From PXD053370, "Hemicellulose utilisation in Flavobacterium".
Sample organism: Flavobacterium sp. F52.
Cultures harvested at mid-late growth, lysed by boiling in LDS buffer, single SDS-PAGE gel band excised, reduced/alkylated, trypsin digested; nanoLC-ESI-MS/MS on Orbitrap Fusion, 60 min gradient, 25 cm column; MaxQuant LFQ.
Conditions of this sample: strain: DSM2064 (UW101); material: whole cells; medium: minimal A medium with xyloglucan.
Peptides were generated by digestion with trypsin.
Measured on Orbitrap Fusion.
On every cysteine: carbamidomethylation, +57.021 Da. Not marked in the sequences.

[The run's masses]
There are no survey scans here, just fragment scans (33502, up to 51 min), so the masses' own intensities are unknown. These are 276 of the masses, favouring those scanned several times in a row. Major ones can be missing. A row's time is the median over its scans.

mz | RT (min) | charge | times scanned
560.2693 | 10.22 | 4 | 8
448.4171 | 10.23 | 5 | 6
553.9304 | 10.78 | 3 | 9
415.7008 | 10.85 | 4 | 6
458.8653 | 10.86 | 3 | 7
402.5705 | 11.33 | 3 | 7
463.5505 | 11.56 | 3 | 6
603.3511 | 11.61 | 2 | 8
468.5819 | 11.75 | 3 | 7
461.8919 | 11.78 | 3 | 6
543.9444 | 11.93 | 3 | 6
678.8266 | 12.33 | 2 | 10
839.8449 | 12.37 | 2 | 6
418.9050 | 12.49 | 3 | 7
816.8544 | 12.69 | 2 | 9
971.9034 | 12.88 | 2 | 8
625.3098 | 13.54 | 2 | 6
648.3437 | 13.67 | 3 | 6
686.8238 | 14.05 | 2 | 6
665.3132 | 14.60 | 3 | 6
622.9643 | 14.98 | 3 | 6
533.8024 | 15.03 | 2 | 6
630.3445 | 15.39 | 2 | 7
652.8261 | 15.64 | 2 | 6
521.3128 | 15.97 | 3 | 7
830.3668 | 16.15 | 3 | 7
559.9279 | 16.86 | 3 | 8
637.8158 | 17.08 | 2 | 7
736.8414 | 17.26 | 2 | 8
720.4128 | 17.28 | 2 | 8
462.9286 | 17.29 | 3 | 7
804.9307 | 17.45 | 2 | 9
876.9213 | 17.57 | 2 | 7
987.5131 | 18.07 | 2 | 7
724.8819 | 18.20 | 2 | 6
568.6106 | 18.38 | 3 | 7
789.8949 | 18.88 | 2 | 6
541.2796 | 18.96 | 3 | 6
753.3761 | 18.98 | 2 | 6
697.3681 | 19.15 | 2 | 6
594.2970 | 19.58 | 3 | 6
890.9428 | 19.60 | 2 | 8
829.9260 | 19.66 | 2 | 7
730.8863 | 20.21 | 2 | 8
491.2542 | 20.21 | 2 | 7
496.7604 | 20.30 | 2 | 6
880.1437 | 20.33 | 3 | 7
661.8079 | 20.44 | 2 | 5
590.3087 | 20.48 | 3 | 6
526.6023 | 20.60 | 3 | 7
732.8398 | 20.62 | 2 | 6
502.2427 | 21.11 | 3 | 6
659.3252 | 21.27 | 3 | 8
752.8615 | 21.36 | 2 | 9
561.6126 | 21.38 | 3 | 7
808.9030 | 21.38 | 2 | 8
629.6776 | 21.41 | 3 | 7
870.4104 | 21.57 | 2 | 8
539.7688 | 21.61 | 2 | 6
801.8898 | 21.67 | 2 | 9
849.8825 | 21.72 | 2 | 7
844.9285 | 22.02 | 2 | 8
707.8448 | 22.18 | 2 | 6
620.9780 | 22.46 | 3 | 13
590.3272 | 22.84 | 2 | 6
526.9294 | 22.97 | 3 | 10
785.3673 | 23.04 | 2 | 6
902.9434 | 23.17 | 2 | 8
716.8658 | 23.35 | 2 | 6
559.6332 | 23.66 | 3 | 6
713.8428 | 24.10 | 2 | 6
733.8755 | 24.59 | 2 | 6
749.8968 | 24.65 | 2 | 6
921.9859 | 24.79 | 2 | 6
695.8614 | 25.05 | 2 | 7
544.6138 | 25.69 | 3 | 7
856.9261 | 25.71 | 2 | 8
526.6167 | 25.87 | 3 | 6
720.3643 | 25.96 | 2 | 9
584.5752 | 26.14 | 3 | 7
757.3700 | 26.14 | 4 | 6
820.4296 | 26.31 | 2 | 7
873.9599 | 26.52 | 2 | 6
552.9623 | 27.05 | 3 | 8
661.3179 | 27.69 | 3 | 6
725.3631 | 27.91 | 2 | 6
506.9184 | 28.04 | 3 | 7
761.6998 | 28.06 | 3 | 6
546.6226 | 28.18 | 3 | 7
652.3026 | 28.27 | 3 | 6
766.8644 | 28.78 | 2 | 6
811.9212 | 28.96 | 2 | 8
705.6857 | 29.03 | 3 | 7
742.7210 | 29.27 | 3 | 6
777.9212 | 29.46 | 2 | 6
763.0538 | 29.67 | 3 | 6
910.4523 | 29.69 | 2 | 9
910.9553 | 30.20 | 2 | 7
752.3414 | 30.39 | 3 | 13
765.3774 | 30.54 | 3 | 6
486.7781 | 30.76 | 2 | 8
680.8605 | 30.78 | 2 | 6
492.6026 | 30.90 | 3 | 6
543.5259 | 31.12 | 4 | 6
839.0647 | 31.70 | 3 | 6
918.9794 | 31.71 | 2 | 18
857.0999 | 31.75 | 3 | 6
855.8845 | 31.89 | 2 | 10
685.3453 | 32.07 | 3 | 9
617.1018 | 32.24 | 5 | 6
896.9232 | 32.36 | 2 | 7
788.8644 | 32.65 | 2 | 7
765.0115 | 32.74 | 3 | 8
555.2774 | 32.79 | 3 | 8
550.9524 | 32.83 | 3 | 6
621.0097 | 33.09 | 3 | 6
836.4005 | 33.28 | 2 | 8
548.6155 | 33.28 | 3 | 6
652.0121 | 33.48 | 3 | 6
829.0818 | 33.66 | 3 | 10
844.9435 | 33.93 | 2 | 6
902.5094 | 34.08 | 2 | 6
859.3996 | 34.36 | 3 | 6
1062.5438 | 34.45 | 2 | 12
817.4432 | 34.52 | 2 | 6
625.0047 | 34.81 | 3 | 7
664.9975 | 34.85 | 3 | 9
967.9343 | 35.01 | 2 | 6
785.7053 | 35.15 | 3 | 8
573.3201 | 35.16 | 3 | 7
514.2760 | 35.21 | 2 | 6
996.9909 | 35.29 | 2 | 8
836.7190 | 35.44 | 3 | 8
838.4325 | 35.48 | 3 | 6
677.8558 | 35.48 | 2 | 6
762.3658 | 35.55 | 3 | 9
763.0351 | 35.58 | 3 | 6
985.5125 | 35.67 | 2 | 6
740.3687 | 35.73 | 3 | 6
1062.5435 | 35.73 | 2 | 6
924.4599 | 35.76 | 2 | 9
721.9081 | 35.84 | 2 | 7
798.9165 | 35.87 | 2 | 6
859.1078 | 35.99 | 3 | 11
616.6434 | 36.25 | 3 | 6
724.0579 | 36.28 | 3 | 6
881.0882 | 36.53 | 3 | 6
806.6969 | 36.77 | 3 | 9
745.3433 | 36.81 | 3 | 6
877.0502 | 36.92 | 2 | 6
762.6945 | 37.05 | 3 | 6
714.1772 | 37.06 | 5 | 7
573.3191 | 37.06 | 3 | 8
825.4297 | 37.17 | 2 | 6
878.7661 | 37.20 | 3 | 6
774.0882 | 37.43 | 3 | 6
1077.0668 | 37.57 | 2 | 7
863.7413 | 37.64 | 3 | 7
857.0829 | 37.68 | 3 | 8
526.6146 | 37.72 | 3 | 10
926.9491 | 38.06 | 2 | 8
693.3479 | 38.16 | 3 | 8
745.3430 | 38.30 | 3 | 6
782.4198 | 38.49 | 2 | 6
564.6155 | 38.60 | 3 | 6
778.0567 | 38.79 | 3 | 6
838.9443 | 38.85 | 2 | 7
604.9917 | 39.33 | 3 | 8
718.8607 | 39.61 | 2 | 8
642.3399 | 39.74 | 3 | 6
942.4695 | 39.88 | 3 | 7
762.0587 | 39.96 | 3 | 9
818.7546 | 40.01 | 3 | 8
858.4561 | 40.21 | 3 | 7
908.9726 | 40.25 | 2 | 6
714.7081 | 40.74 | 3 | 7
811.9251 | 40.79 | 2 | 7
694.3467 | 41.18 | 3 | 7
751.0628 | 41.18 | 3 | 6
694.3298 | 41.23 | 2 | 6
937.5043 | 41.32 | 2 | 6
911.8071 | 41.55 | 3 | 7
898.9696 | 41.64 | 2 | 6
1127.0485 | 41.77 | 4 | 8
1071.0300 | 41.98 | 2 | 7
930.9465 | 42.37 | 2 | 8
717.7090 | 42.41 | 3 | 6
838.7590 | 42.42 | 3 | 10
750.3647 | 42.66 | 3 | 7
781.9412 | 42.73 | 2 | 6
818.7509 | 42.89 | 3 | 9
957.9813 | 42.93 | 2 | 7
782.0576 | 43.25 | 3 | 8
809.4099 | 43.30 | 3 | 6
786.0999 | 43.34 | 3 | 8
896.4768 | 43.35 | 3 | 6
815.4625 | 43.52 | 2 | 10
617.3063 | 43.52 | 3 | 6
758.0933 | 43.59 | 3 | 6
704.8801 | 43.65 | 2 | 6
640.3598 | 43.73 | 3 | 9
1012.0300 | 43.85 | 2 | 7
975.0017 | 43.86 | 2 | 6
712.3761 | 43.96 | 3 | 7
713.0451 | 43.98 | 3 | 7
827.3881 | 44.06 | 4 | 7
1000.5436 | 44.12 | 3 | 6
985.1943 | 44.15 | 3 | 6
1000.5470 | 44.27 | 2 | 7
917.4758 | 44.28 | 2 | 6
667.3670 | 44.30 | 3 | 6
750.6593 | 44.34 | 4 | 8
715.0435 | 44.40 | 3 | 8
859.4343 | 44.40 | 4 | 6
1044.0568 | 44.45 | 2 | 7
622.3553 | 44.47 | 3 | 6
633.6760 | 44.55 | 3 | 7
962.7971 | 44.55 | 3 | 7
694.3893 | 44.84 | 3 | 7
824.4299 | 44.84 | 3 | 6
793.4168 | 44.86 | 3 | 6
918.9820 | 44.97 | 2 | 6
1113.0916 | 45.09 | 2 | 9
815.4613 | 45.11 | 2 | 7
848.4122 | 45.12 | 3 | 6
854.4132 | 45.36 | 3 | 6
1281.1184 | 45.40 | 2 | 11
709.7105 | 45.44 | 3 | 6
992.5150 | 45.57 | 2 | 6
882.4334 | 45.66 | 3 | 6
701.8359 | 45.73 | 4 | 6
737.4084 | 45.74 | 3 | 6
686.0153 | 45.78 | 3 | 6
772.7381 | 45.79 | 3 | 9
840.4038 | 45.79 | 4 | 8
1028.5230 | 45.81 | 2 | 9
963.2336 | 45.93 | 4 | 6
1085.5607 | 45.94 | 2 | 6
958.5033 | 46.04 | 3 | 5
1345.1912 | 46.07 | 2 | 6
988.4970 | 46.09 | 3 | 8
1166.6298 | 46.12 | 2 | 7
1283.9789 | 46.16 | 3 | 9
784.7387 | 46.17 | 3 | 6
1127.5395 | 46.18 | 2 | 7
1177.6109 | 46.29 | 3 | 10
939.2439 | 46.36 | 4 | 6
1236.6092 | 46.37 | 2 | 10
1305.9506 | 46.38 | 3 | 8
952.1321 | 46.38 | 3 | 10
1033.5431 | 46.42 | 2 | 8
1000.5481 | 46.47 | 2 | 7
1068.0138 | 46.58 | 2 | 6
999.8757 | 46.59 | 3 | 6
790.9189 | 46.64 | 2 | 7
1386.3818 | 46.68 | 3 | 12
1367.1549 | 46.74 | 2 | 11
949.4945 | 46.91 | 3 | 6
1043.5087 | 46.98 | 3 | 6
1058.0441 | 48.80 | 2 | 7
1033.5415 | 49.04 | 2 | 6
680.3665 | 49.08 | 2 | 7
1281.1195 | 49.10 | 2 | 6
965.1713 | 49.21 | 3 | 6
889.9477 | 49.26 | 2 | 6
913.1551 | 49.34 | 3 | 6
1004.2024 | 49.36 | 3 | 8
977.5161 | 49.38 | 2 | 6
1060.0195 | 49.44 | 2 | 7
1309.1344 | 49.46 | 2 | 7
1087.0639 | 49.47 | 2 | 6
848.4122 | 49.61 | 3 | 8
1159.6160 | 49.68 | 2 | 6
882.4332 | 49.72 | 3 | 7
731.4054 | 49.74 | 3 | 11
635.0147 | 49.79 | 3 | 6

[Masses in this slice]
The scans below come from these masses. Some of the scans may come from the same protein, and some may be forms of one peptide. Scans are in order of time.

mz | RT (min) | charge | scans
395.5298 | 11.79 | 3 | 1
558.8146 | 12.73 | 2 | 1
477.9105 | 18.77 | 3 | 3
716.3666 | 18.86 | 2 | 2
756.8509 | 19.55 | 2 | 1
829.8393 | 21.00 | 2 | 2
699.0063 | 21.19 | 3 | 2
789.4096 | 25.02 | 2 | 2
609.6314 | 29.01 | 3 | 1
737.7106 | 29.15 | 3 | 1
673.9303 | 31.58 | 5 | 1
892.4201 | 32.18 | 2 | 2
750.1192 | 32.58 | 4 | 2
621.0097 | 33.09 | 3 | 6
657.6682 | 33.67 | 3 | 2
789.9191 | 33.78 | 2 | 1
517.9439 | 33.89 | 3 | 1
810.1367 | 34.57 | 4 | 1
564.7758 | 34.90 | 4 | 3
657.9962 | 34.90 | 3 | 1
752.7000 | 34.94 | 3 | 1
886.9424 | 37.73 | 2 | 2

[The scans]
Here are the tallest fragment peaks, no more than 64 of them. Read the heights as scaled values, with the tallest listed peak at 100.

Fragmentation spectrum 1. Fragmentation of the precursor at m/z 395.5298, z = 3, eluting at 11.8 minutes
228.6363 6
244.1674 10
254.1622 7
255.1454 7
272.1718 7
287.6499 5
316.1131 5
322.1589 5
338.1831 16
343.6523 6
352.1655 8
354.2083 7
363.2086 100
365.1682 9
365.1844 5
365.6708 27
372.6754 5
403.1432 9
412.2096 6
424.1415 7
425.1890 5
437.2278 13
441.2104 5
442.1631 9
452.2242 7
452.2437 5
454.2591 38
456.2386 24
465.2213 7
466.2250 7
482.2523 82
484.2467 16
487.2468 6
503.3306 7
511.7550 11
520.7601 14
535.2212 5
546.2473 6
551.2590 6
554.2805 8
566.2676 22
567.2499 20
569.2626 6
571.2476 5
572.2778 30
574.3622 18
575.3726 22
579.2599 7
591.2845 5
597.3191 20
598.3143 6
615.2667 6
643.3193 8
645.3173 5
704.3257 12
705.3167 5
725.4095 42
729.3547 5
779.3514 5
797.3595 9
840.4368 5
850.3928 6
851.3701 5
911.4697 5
Peptide: GSEADPRPMPK 95%
Source protein: Ferredoxin (NU08_0813, A0A444W2E2, Flavobacterium anhuiense)
Peak assignments:
y2	244.17
y6	725.41
y6++	363.21
y7	840.44
y8	911.47
y8++	456.24
y9++	520.76
y7-NH3++	412.21
y9-H2O++	511.76
int(EAD)	316.11
int(SEAD)	403.14
int(PRPM)	482.25

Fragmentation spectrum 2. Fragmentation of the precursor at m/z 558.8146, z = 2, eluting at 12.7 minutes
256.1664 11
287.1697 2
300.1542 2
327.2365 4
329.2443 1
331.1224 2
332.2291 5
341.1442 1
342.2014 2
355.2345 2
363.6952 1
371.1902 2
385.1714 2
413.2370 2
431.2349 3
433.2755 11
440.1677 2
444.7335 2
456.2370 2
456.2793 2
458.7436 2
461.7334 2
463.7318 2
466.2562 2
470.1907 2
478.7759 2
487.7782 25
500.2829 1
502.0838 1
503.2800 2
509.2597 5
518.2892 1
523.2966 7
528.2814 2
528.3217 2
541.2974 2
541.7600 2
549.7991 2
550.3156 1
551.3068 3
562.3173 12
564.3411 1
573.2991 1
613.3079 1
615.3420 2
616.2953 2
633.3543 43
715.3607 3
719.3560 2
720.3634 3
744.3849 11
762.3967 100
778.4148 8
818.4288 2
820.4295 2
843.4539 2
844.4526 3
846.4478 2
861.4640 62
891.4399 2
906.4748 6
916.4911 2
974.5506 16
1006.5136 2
Peptide: AALVEAETGKK 50%; alternatively AAIVEAETGKK 50%
Leucine and isoleucine cannot be told apart here.
Source protein: Carbohydrate kinase (NU08_4287, A0A444VSR4, Flavobacterium anhuiense)
Peak assignments (first sequence):
y3	332.23
y4	433.28
y5	562.32
y6	633.35
y7	762.40
y8	861.46
y8++	431.23
y9	974.55
y9++	487.78
y10++	523.30
b3	256.17
b4	355.23
y6-H2O	615.34
y7-H2O	744.38
y8-H2O	843.45
y9-H2O++	478.78
a4	327.24
int(TGK)	287.17
int(VEA)	300.15
int(LVE)	342.20
int(ALVE)	413.24

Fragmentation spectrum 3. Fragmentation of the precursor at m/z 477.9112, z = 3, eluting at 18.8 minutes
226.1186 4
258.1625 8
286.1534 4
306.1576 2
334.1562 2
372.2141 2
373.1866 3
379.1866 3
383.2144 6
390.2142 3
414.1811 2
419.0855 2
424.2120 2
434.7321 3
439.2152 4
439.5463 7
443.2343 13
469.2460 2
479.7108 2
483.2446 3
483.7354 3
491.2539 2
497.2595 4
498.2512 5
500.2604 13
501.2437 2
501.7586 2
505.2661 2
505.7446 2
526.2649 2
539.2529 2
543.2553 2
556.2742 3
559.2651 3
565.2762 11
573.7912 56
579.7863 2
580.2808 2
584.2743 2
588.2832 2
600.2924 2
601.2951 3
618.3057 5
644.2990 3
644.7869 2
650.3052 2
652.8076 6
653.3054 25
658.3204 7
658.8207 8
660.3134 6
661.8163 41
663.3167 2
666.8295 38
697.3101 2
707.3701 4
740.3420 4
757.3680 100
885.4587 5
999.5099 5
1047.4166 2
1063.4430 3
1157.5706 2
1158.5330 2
Peptide: VWFNKPYNAHR 99%
Source protein: Ferredoxin (NU08_0813, A0A444W2E2, Flavobacterium anhuiense)
Peak assignments:
y3	383.21
y4	497.26
y5	660.31
y6	757.37
y6++	379.19
y7	885.46
y7++	443.23
y8	999.51
y8++	500.26
y9++	573.79
y10++	666.83
b2	286.15
y6-NH3	740.34
y7-NH3++	434.73
y9-NH3++	565.28
y10-NH3++	658.32
a2	258.16
int(FNK)	390.21
y10-NH3++ 13C	658.82

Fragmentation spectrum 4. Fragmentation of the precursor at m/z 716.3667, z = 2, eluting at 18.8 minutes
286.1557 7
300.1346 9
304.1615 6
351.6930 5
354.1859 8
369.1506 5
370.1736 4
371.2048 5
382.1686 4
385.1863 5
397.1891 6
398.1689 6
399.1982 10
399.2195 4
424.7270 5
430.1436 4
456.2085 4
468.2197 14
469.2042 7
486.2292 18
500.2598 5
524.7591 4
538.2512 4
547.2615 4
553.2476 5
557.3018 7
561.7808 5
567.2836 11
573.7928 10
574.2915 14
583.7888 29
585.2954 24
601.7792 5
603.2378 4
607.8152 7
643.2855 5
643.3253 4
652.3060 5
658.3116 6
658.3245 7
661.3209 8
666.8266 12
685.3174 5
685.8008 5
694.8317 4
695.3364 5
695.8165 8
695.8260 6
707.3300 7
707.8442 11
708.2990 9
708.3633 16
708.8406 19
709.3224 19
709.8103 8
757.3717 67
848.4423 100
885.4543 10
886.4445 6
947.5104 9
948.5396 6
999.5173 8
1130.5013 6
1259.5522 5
Same neutral mass as scan 3, at another charge and at about the same time. Shared peaks include scan 3's b2, y6, y7, y8, y8++, y9++ and y10++.
Peptide: VWFNKPYNAHR 99%
Source protein: Ferredoxin (NU08_0813, A0A444W2E2, Flavobacterium anhuiense)
Peak assignments:
y6	757.37
y7	885.45
y8	999.52
y8++	500.26
y9++	573.79
y10++	666.83
b2	286.16
b4	547.26
y5-NH3	643.29
b5-NH3	658.32
prec-NH3++	707.84
y9++ 13C	574.29

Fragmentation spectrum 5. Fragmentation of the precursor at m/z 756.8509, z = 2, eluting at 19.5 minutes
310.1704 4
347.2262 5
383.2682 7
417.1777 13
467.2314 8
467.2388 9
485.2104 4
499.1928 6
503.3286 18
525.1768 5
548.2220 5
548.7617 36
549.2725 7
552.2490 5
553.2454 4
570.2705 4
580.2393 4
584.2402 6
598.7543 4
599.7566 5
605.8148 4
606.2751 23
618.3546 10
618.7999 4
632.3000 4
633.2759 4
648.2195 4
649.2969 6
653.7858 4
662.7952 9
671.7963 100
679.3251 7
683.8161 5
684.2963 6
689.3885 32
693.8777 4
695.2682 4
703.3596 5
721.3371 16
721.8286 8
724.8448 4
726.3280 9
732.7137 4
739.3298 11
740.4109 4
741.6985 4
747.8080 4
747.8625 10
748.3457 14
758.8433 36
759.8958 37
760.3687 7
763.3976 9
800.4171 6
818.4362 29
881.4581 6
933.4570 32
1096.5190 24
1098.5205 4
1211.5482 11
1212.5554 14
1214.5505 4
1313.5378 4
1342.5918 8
Peptide: AVMDYDEADRVTK 99%
Peak assignments:
y3	347.23
y4	503.33
y5	618.35
y6	689.39
y7	818.44
y8	933.46
y8++	467.24
y9	1096.52
y9++	548.76
y10	1211.55
y10++	606.28
y11	1342.59
y11++	671.80
y12++	721.34
b4	417.18
b5	580.24
b6	695.27
b11++	633.28
y7-H2O	800.42
y11-H2O++	662.80
a5	552.25
prec-NH3++	748.35
y10 13C	1212.56

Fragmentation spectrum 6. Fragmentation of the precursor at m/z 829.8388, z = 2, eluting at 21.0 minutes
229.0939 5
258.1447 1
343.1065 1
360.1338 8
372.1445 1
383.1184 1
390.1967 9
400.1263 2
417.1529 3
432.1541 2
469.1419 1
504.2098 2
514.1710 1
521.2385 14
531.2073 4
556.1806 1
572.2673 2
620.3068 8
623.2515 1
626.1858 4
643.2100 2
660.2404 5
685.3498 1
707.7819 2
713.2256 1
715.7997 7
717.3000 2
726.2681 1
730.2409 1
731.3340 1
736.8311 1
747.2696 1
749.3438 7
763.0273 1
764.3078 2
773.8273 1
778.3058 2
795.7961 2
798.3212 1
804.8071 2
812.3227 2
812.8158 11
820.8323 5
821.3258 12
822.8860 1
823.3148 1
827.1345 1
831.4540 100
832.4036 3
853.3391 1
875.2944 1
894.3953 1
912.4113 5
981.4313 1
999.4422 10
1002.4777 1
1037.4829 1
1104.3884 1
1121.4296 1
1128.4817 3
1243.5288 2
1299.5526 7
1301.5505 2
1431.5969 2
Peptide: NNMGNESYEVMNEK 99%
Source protein: Carbohydrate kinase (NU08_4287, A0A444VSR4, Flavobacterium anhuiense)
Peak assignments:
y3	390.20
y4	521.24
y5	620.31
y6	749.34
y7	912.41
y8	999.44
y9	1128.48
y11	1299.55
y12++	715.80
b2	229.09
b3	360.13
b4	417.15
b6	660.24
b7	747.27
y2-H2O	258.14
y4-NH3	504.21
y6-H2O	731.33
y7-H2O	894.40
y8-H2O	981.43
y13-NH3++	764.31
b3-NH3	343.11
b4-NH3	400.13
b5-NH3	514.17
b6-NH3	643.21
b7-NH3	730.24
b10-NH3	1121.43
prec-H2O++	820.83
prec-NH3++	821.33
int(MGNE)	432.15

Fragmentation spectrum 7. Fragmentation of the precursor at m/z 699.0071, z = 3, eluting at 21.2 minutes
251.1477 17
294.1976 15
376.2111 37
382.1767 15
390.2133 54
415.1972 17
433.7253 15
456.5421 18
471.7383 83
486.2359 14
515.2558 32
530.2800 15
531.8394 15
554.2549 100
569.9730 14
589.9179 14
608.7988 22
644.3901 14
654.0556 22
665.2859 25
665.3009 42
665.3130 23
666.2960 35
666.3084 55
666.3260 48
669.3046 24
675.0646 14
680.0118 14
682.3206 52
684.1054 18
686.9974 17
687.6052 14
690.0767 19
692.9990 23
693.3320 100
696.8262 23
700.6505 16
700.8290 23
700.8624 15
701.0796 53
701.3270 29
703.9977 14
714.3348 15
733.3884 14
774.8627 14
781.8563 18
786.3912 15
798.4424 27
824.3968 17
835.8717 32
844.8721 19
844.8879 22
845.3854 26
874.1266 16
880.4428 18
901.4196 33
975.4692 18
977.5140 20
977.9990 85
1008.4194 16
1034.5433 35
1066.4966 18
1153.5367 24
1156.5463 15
Peptide: KREDHLYSGENTEEIFK 99%
Source protein: Histidine ammonia-lyase (NU08_0704, A0A444W2R8, Flavobacterium anhuiense)
Peak assignments:
y7	880.44
y9	1066.50
y10	1153.54
b5	666.33
b6++	390.21
b7++	471.74
b8++	515.26
b11++	665.31
b14++	844.87
b15++	901.42
y13-H2O++	774.86
b14-H2O++	835.87
prec-H2O+++	693.00
prec-NH3+++	693.33

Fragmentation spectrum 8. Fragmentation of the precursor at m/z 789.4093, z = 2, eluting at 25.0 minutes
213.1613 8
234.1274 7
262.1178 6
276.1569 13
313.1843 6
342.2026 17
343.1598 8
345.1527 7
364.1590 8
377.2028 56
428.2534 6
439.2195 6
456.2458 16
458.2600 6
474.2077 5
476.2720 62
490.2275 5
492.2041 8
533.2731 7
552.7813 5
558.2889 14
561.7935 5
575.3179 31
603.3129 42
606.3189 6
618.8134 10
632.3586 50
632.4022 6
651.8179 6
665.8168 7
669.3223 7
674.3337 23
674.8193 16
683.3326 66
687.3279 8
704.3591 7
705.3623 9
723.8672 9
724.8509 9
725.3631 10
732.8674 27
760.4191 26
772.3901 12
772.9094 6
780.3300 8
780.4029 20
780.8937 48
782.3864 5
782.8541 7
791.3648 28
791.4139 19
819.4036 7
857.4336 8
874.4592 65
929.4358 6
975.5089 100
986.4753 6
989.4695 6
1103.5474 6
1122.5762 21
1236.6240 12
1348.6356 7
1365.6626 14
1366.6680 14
Peptide: IVENFTNQGVVTEK 99%
Source protein: Carbohydrate kinase (NU08_4287, A0A444VSR4, Flavobacterium anhuiense)
Peak assignments:
y2	276.16
y3	377.20
y4	476.27
y6	632.36
y7	760.42
y8	874.46
y9	975.51
y10	1122.58
y10++	561.79
y11	1236.62
y11++	618.81
y12	1365.66
y12++	683.33
y13++	732.87
b2	213.16
b3	342.20
b4	456.25
b5	603.31
b6	704.36
y4-H2O	458.26
y8-NH3	857.43
y10-H2O++	552.78
y12-NH3	1348.64
y12-H2O++	674.33
y12-NH3++	674.82
y13-H2O++	723.87
b4-NH3	439.22
b6-NH3	687.33
b8-NH3	929.44
a4	428.25
a5	575.32
prec-H2O++	780.40
prec-NH3++	780.89
int(NF)	262.12
int(VEN)	343.16
int(VENF)	490.23
y12 13C	1366.67

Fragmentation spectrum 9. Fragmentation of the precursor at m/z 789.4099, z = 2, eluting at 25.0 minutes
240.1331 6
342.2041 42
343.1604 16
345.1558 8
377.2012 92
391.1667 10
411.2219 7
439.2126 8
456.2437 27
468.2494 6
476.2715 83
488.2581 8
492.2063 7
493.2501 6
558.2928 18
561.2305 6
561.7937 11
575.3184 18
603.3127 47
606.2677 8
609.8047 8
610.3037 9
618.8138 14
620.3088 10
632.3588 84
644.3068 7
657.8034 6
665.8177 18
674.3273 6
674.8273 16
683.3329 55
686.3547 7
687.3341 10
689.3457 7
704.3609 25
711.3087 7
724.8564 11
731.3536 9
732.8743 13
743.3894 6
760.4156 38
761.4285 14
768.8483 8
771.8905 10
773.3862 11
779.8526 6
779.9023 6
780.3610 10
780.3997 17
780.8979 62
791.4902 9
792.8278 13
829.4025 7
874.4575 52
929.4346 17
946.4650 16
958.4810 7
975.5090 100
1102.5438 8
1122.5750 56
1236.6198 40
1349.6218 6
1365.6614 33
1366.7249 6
Same precursor as scan 8 and at about the same time. Recurring here: that scan's y9, y10, y10++, y11, y11++, y12, y12++ and y13++.
Peptide: IVENFTNQGVVTEK 99%
Source protein: Carbohydrate kinase (NU08_4287, A0A444VSR4, Flavobacterium anhuiense)
Peak assignments:
y3	377.20
y4	476.27
y6	632.36
y7	760.42
y8	874.46
y9	975.51
y9++	488.26
y10	1122.58
y10++	561.79
y11	1236.62
y11++	618.81
y12	1365.66
y12++	683.33
y13++	732.87
b3	342.20
b4	456.24
b5	603.31
b6	704.36
b8	946.47
b10	1102.54
y7-NH3	743.39
y9-NH3	958.48
y11-H2O++	609.80
y11-NH3++	610.30
y12-H2O++	674.33
y12-NH3++	674.83
b4-NH3	439.21
b6-H2O	686.35
b6-NH3	687.33
b8-NH3	929.43
a5	575.32
prec-H2O++	780.40
prec-NH3++	780.90
int(VEN)	343.16
int(ENFT)	492.21

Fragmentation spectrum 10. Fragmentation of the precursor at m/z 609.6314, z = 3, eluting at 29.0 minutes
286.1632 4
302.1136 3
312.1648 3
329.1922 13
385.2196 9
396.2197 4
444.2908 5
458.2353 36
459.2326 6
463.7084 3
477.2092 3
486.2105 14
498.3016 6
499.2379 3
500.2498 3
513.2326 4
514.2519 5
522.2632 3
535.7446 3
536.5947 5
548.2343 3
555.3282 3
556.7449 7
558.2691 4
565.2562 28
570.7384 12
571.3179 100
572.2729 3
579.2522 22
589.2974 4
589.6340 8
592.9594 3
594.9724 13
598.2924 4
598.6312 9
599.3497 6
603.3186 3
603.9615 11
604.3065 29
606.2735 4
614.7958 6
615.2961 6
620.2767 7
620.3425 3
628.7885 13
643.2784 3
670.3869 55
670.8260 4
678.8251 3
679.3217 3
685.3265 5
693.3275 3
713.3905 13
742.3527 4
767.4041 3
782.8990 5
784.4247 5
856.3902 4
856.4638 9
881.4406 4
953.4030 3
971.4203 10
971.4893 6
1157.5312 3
Peptide: FDHKDVNDWVIEGPR 99%
Source protein: Ferredoxin (NU08_0813, A0A444W2E2, Flavobacterium anhuiense)
Peak assignments:
y3	329.19
y4	458.24
y5	571.32
y5++	286.16
y6	670.39
y7	856.46
y8	971.49
y13++	782.90
y13+++	522.26
b5	643.28
b6	742.35
b7	856.39
b8	971.42
b8++	486.21
b9++	579.25
b10++	628.79
b11++	685.33
y3-NH3	312.16
b8-H2O	953.40
b8-H2O++	477.21
b9-NH3++	570.74
b10-NH3++	620.28
prec-NH3+++	603.96
int(DW)	302.11

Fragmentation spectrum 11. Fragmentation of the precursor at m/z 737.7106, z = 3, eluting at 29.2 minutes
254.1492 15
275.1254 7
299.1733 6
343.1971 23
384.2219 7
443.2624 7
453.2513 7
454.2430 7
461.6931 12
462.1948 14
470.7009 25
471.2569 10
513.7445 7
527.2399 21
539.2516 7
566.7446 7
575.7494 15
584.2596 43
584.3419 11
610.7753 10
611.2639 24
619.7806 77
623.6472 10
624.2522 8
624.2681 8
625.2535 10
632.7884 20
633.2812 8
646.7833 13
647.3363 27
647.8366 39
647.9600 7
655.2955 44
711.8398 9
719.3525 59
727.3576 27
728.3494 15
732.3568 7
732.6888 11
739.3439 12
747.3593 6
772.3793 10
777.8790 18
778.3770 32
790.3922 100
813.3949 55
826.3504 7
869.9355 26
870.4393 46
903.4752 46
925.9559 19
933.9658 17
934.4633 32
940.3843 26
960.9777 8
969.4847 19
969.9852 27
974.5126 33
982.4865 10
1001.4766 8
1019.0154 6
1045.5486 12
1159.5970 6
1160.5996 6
Peptide: unknown

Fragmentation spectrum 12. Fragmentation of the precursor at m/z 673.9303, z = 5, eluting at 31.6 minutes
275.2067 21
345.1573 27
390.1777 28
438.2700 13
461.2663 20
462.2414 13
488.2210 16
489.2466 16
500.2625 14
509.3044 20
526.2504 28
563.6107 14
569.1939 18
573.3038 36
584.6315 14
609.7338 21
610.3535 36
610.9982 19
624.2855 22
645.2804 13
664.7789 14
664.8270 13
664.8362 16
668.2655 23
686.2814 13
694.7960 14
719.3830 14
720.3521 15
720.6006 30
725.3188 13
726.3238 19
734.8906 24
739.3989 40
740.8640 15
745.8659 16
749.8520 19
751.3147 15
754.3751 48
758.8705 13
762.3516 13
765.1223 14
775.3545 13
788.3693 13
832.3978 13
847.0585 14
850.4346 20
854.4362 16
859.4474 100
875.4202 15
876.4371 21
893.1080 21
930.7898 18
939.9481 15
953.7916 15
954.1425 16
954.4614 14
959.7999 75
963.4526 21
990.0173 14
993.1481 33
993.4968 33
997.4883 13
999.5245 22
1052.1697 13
Peptide: FGANVSDNDHVMTFLPLHNKEPYETAYKK 99%
Source protein: Carbohydrate kinase (NU08_4287, A0A444VSR4, Flavobacterium anhuiense)
Peak assignments:
y2	275.21
y3	438.27
y4	509.30
y5	610.35
y6	739.40
y8	999.52
y8++	500.26
y12++	754.38
y14++	859.45
y14+++	573.30
y15+++	611.00
y21+++	854.44
y23+++	930.79
y24+++	959.80
b4	390.18
b5	489.25
b13++	694.80
y12-NH3++	745.87
y14-H2O++	850.43
b13-NH3++	686.28
int(PLHNKE)	719.38
int(PYETAY)	725.32

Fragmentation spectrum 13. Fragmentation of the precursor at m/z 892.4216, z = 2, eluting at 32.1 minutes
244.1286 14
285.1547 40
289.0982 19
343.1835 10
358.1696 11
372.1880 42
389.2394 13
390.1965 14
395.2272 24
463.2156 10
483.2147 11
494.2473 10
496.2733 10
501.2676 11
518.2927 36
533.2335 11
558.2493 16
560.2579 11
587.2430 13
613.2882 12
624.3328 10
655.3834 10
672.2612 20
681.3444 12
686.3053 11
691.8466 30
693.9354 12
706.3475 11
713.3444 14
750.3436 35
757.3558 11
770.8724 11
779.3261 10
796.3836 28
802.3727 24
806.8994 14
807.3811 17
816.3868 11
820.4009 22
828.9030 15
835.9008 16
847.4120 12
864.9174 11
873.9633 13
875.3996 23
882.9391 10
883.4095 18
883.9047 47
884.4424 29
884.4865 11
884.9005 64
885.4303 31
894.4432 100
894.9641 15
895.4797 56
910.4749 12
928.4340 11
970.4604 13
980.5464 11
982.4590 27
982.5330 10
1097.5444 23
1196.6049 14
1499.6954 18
Peptide: NGLSEGMLWDYKENK 99%
Source protein: Carbohydrate kinase (NU08_4287, A0A444VSR4, Flavobacterium anhuiense)
Peak assignments:
y3	390.20
y4	518.29
y6	796.38
y7	982.46
y12	1499.70
y12++	750.34
b3	285.15
b4	372.19
b6	558.25
b8	802.37
y2-NH3	244.13
y4-NH3	501.27
b5-H2O	483.21
b7-NH3	672.26
prec-H2O++	883.41
prec-NH3++	883.90
Likely co-fragmented peptide: GACIWSENKLETFTK (2+, m/z 892.43): b3 289.10, y3 395.23, y4 496.27, y10 1196.60

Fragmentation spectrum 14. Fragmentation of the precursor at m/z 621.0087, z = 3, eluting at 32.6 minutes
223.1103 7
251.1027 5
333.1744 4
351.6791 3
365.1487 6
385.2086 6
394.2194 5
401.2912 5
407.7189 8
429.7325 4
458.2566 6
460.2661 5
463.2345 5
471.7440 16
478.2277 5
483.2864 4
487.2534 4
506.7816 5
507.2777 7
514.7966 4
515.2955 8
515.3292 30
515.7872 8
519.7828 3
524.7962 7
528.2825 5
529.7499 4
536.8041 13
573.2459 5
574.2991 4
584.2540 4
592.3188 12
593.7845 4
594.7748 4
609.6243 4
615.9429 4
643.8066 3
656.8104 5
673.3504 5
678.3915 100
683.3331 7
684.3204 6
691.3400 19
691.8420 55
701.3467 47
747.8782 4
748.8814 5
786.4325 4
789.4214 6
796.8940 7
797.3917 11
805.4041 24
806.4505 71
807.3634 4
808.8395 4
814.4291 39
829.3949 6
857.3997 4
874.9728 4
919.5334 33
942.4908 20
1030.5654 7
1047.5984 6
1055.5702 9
Peptide: IKESDQIQLQYNLIR 99%
Source protein: Histidine ammonia-lyase (NU08_0704, A0A444W2R8, Flavobacterium anhuiense)
Peak assignments:
y3	401.29
y4	515.33
y5	678.39
y6	806.45
y7	919.53
y7++	460.27
y8	1047.60
b4	458.26
b6	701.35
b7	814.43
b7++	407.72
b8	942.49
b8++	471.74
b9	1055.57
b9++	528.28
b10++	592.32
y6-NH3	789.42
y8-NH3	1030.57
y8-NH3++	515.79
b6-H2O	683.33
b6-NH3	684.32
b8-NH3++	463.23
b9-NH3++	519.78
a6	673.35
a7	786.43

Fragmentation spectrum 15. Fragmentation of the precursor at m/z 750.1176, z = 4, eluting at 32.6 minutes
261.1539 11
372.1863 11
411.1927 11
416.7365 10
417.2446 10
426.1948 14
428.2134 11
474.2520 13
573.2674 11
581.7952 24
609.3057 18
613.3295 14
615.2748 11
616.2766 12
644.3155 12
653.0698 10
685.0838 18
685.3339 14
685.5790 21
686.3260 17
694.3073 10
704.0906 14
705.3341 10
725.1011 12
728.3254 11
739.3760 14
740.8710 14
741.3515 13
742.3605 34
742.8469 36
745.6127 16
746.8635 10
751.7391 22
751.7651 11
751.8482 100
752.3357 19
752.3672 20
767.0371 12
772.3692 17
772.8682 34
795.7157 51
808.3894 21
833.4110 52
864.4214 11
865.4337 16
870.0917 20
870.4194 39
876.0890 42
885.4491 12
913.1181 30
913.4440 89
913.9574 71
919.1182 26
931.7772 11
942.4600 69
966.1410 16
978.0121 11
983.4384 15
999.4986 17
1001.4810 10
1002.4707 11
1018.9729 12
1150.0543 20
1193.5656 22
Peptide: TAAQQISDNDKPLAYGYVDDRDVLMAK 90%
Peak assignments:
y7++	416.74
y8++	474.25
y13++	772.87
y14++	808.39
y16++	913.44
y16+++	609.31
y21+++	795.72
y22+++	833.41
y23+++	876.09
y25+++	942.46
y26+++	966.14
b4	372.19
b6	613.33
prec-H2O++++	745.61

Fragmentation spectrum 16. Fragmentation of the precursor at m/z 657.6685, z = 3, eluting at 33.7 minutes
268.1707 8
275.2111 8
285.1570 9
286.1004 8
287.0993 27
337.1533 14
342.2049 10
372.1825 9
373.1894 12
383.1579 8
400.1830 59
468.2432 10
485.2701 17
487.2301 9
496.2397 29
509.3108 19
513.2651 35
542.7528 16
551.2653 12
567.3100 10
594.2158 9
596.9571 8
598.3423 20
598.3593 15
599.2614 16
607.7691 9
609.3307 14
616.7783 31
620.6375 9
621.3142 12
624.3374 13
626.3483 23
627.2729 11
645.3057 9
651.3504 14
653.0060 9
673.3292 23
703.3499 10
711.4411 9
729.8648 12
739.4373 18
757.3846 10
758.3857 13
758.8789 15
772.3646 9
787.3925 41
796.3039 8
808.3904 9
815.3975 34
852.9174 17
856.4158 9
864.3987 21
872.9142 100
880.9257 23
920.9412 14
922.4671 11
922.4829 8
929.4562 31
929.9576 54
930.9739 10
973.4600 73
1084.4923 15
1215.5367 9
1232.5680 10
Peptide: LLDNGLIMQGEYDAYKK 99%
Source protein: YokE-like PH domain-containing protein (NU08_0972, A0A444W3D2, Flavobacterium anhuiense)
Peak assignments:
y2	275.21
y4	509.31
y5	624.34
y6	787.39
y8	973.46
y8++	487.23
y9++	551.27
y10	1232.57
y10++	616.78
y11++	673.33
y12++	729.86
y13++	758.39
y14++	815.40
y15++	872.91
y16++	929.46
b3	342.20
b5	513.27
b6	626.35
b7	739.44
y9-NH3	1084.49
y9-NH3++	542.75
y10-NH3	1215.54
y10-H2O++	607.77
y15-NH3++	864.40
y16-NH3++	920.94
b5-NH3	496.24
b6-NH3	609.33
a5	485.27
a6	598.36
a7	711.44
int(NGL)	285.16
int(DNG)	287.10
int(IMQ)	373.19
int(LDNG)	400.18
y16++ 13C	929.96

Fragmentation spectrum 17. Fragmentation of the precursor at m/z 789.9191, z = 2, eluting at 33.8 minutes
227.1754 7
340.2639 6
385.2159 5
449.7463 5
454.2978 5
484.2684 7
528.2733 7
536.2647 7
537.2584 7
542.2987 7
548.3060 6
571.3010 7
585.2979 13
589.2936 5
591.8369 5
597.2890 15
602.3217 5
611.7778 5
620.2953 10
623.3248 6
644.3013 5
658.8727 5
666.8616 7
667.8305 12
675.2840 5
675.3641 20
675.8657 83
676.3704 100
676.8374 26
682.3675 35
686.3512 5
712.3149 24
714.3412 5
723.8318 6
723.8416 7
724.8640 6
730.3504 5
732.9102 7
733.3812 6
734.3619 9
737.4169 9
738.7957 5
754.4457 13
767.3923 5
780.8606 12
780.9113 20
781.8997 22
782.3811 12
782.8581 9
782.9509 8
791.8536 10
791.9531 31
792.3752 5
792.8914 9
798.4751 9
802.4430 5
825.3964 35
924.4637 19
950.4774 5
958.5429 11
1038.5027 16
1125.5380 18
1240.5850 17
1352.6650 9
Peptide: ILLNSNVIDAEYSK 99%
Peak assignments:
y5	597.29
y6	712.31
y7	825.40
y8	924.46
y9	1038.50
y10	1125.54
y11++	620.30
y12	1352.67
y12++	676.84
y13++	733.38
b2	227.18
b3	340.26
b4	454.30
b7	754.45
y11-NH3++	611.78
y12-H2O++	667.83
y13-NH3++	724.86
b7-NH3	737.42
prec-H2O++	780.91

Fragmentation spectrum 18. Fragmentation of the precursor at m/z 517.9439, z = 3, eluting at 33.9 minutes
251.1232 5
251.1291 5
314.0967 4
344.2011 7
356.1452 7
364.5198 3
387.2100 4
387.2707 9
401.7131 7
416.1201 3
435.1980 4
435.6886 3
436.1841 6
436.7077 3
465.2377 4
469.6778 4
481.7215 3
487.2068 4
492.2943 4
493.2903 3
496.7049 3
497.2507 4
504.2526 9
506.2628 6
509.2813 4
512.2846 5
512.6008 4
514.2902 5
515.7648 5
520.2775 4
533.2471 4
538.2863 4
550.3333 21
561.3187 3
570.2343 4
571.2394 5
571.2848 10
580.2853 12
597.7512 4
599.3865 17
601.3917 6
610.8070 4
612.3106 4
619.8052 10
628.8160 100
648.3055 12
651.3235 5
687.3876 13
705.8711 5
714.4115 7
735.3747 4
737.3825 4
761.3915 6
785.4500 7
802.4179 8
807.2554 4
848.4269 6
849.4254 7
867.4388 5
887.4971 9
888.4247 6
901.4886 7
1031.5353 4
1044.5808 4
Peptide: KLSDLSKEELFDK 75%
Source protein: YokE-like PH domain-containing protein (NU08_0972, A0A444W3D2, Flavobacterium anhuiense), if the peptide is right
Peak assignments:
y5	651.32
y10++	612.31
b8	901.49
b9++	515.76

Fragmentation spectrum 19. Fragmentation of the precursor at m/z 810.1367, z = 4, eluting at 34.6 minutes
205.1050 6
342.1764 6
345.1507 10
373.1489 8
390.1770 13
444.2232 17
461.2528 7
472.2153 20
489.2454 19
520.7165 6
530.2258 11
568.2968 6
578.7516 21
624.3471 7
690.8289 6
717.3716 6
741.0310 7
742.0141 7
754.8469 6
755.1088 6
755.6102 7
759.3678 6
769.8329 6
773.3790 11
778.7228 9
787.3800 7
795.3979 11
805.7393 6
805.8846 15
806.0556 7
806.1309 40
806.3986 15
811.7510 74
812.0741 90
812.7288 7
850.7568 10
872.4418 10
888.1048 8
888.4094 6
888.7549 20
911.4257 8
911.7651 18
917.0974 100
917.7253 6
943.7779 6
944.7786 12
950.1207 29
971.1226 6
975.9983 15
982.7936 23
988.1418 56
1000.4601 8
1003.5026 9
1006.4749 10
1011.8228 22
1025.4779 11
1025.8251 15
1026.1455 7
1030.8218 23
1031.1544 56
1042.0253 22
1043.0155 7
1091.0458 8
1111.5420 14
Compared with scan 12, this peptide measures about 128.10 Da lighter. The peaks in common include scan 12's b4 and b5. Moved by the same mass, divided by the ion's charge: that scan's y14++ to 795.40 (y13++ here), y15+++ to 568.30 (y14+++ here), y23+++ to 888.10 (y22+++ here), y24+++ to 917.10 (y23+++ here).
Peptide: FGANVSDNDHVMTFLPLHNKEPYETAYK 99%
Source protein: Carbohydrate kinase (NU08_4287, A0A444VSR4, Flavobacterium anhuiense)
Peak assignments:
y8	1000.46
y13++	795.40
y14+++	568.30
y16++	976.00
y18++	1091.05
y19+++	773.38
y22+++	888.10
y23+++	917.10
y24+++	950.12
y25+++	988.14
y26+++	1011.82
y27+++	1030.82
b4	390.18
b5	489.25
b11++	578.75
b27+++	1031.15
y9-NH3	1111.54
b4-NH3	373.15
b5-NH3	472.22
a5	461.25
prec-NH3++++	805.88
int(GANV)	342.18
prec-NH3++++ 13C	806.13

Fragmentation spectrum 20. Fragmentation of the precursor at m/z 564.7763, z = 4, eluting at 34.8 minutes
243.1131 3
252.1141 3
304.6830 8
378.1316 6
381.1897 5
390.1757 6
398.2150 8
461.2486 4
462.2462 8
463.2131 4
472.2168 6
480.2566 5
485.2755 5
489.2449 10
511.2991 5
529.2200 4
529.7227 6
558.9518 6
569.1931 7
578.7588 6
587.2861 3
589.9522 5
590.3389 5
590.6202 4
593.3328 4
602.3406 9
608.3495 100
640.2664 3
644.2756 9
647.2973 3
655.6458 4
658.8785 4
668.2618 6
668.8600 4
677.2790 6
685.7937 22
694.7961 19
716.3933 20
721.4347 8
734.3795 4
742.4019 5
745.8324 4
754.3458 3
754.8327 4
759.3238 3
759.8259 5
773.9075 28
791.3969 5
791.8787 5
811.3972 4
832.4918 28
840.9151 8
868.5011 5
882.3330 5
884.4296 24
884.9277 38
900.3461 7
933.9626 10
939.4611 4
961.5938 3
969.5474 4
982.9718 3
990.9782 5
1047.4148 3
Compared with scan 19, this peptide measures about 981.44 Da lighter. Shared peaks include scan 19's b4, b5 and b11++. Shifted by that mass, divided by the ion's charge: that scan's y13++ to 304.68 (y5++ here), y16++ to 485.28 (y8++ here), y23+++ to 589.95 (y15+++ here).
Peptide: FGANVSDNDHVMTFLPLHNK 99%
Source protein: Carbohydrate kinase (NU08_4287, A0A444VSR4, Flavobacterium anhuiense)
Peak assignments:
y3	398.22
y4	511.30
y5	608.35
y5++	304.68
y6	721.43
y7	868.50
y8	969.55
y8++	485.28
y11++	668.86
y14++	840.92
y15++	884.43
y15+++	589.95
y16++	933.96
y17++	990.98
b4	390.18
b5	489.24
b10++	529.22
b11++	578.76
b12++	644.28
b13++	694.80
y3-NH3	381.19
b5-NH3	472.22
b13-H2O++	685.79
b14-H2O++	759.32
b14-NH3++	759.83
a5	461.25
int(PLHN)	462.25
y15++ 13C	884.93

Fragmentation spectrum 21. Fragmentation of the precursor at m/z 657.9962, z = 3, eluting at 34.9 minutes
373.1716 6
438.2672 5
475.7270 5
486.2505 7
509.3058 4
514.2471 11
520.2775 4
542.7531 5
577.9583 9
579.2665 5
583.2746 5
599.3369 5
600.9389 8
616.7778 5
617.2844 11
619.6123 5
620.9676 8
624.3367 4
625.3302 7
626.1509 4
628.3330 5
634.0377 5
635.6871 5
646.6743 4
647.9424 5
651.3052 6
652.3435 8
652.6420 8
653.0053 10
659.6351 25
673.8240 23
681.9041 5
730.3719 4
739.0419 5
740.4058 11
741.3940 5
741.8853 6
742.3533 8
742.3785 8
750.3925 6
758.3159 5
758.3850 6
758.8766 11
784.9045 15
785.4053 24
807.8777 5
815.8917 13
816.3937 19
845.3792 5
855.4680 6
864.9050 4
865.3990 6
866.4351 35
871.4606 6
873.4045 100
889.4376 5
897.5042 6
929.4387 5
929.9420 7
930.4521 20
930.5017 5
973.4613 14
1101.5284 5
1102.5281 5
Compared with scan 16, the neutral mass is about 0.98 Da heavier. The peaks in common include scan 16's y4, y5, y8, y10++ and y13++. Moved by the same mass, divided by the ion's charge: scan 16's b5 to 514.25, b7 to 740.41, y14++ to 815.89, y15++ to 873.40, y16++ to 929.94.
Peptide: LLDN(+0.98)GLIMQGEYDAYKK 90%
Source protein: YokE-like PH domain-containing protein (NU08_0972, A0A444W3D2, Flavobacterium anhuiense)
Peak assignments:
y3	438.27
y4	509.31
y5	624.34
y8	973.46
y9	1101.53
y10++	616.78
y13++	758.39
y14++	815.89
y15++	873.40
y16++	929.94
b5	514.25
b7	740.41
b8	871.46
y9-NH3++	542.75
y15-NH3++	864.91
y14++ 13C	816.39
y15-NH3++ 13C	865.40
y9 13C	1102.53

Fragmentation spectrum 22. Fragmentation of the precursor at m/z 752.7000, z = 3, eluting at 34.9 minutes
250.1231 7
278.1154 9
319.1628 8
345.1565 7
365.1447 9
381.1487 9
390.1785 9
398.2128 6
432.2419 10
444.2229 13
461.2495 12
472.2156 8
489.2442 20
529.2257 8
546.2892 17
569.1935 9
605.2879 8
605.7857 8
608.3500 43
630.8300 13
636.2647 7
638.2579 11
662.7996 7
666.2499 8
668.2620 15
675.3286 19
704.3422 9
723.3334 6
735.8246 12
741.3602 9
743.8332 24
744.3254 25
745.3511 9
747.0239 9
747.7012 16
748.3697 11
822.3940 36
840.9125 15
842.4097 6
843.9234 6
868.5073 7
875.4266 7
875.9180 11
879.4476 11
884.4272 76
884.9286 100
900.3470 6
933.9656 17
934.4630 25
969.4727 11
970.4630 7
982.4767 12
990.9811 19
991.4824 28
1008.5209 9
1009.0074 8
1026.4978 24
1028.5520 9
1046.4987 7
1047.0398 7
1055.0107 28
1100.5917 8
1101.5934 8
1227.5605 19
Same neutral mass as scan 20, in a different charge state and at about the same time. Shared peaks include scan 20's b10++, y3, y5, y7, y14++, y15++, y16++ and y17++.
Peptide: FGANVSDNDHVMTFLPLHNK 99%
Source protein: Carbohydrate kinase (NU08_4287, A0A444VSR4, Flavobacterium anhuiense)
Peak assignments:
y3	398.21
y5	608.35
y7	868.51
y9	1100.59
y14++	840.91
y15++	884.43
y16++	933.97
y17++	990.98
y18++	1026.50
y19++	1055.01
b4	390.18
b5	489.24
b10++	529.23
y15-H2O++	875.43
y15-NH3++	875.92
y17-NH3++	982.48
b5-NH3	472.22
b19-H2O++	1046.50
a5	461.25
prec-NH3+++	747.02
y15++ 13C	884.93
y16++ 13C	934.46
y17++ 13C	991.48
y9 13C	1101.59
Likely co-fragmented peptide: YNSGNFFENLGDK (2+, m/z 752.84): b2 278.12, y3 319.16, b3 365.14, y4 432.24, y5 546.29, y6 675.33, y7 822.39, y8 969.47, y11 1227.56

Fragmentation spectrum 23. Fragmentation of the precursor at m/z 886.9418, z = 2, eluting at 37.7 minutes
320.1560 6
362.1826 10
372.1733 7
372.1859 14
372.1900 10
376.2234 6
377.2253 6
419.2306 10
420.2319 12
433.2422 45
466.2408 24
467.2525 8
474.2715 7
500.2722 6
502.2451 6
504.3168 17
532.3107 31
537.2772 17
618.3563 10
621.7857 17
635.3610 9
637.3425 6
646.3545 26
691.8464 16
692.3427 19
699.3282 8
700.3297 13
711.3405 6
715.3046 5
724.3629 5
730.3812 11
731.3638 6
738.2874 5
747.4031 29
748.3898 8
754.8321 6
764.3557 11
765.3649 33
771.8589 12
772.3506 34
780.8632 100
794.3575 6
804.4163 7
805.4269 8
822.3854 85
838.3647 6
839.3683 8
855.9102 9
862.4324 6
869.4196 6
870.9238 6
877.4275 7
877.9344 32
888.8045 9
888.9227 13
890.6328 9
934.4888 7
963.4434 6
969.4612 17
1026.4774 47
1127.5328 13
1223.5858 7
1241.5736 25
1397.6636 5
Peptide: VIYGVNTGFGPMAQYR 99%
Source protein: Histidine ammonia-lyase (NU08_0704, A0A444W2R8, Flavobacterium anhuiense)
Peak assignments:
y3	466.24
y4	537.28
y6	765.36
y7	822.39
y8	969.46
y9	1026.48
y10	1127.53
y11	1241.57
y13	1397.66
y13++	699.33
y14++	780.86
b3	376.22
b4	433.24
b5	532.31
b6	646.35
b7	747.40
b8	804.42
y14-H2O++	771.86
y14-NH3++	772.35
b7-NH3	730.38
a5	504.32
a6	618.36
prec-H2O++	877.93
int(GVNT)	372.19

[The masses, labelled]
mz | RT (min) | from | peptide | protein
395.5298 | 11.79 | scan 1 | GSEADPRPMPK | Ferredoxin (A0A444W2E2)
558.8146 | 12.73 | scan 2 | AALVEAETGKK (I or L uncertain) | Carbohydrate kinase (A0A444VSR4)
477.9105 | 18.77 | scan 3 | VWFNKPYNAHR | Ferredoxin (A0A444W2E2)
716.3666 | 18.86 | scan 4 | VWFNKPYNAHR | Ferredoxin (A0A444W2E2)
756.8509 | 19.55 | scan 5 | AVMDYDEADRVTK | -
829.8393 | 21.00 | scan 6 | NNMGNESYEVMNEK | Carbohydrate kinase (A0A444VSR4)
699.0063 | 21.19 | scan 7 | KREDHLYSGENTEEIFK | Histidine ammonia-lyase (A0A444W2R8)
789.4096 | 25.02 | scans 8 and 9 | IVENFTNQGVVTEK | Carbohydrate kinase (A0A444VSR4)
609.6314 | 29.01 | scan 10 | FDHKDVNDWVIEGPR | Ferredoxin (A0A444W2E2)
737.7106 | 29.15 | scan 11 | unknown | -
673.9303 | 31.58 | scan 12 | FGANVSDNDHVMTFLPLHNKEPYETAYKK | Carbohydrate kinase (A0A444VSR4)
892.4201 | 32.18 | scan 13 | NGLSEGMLWDYKENK | Carbohydrate kinase (A0A444VSR4)
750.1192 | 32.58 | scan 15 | TAAQQISDNDKPLAYGYVDDRDVLMAK | -
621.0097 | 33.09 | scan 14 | IKESDQIQLQYNLIR | Histidine ammonia-lyase (A0A444W2R8)
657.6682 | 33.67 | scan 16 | LLDNGLIMQGEYDAYKK | YokE-like PH domain-containing protein (A0A444W3D2)
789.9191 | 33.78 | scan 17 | ILLNSNVIDAEYSK | -
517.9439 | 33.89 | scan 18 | KLSDLSKEELFDK (uncertain) | YokE-like PH domain-containing protein (A0A444W3D2), if the peptide is right
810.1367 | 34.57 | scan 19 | FGANVSDNDHVMTFLPLHNKEPYETAYK | Carbohydrate kinase (A0A444VSR4)
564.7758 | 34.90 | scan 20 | FGANVSDNDHVMTFLPLHNK | Carbohydrate kinase (A0A444VSR4)
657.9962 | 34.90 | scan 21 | LLDN(+0.98)GLIMQGEYDAYKK | YokE-like PH domain-containing protein (A0A444W3D2)
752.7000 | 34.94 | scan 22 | FGANVSDNDHVMTFLPLHNK | Carbohydrate kinase (A0A444VSR4)
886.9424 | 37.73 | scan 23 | VIYGVNTGFGPMAQYR | Histidine ammonia-lyase (A0A444W2R8)

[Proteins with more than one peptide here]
- Scans 1, 3, 4 and 10: 3 peptides of Ferredoxin (NU08_0813, A0A444W2E2, Flavobacterium anhuiense). These scans cover residues 57-67, 223-233 and 276-290 of its 343 residues.
- Scans 2, 6, 8, 9, 12, 13, 19, 20 and 22: 7 peptides of Carbohydrate kinase (NU08_4287, A0A444VSR4, Flavobacterium anhuiense). These scans cover residues 15-25, 177-191, 210-223, 315-328 and 453-481 of its 493 residues.
- Scans 7, 14 and 23: 3 peptides of Histidine ammonia-lyase (NU08_0704, A0A444W2R8, Flavobacterium anhuiense). These scans cover residues 48-78 and 265-281 of its 506 residues.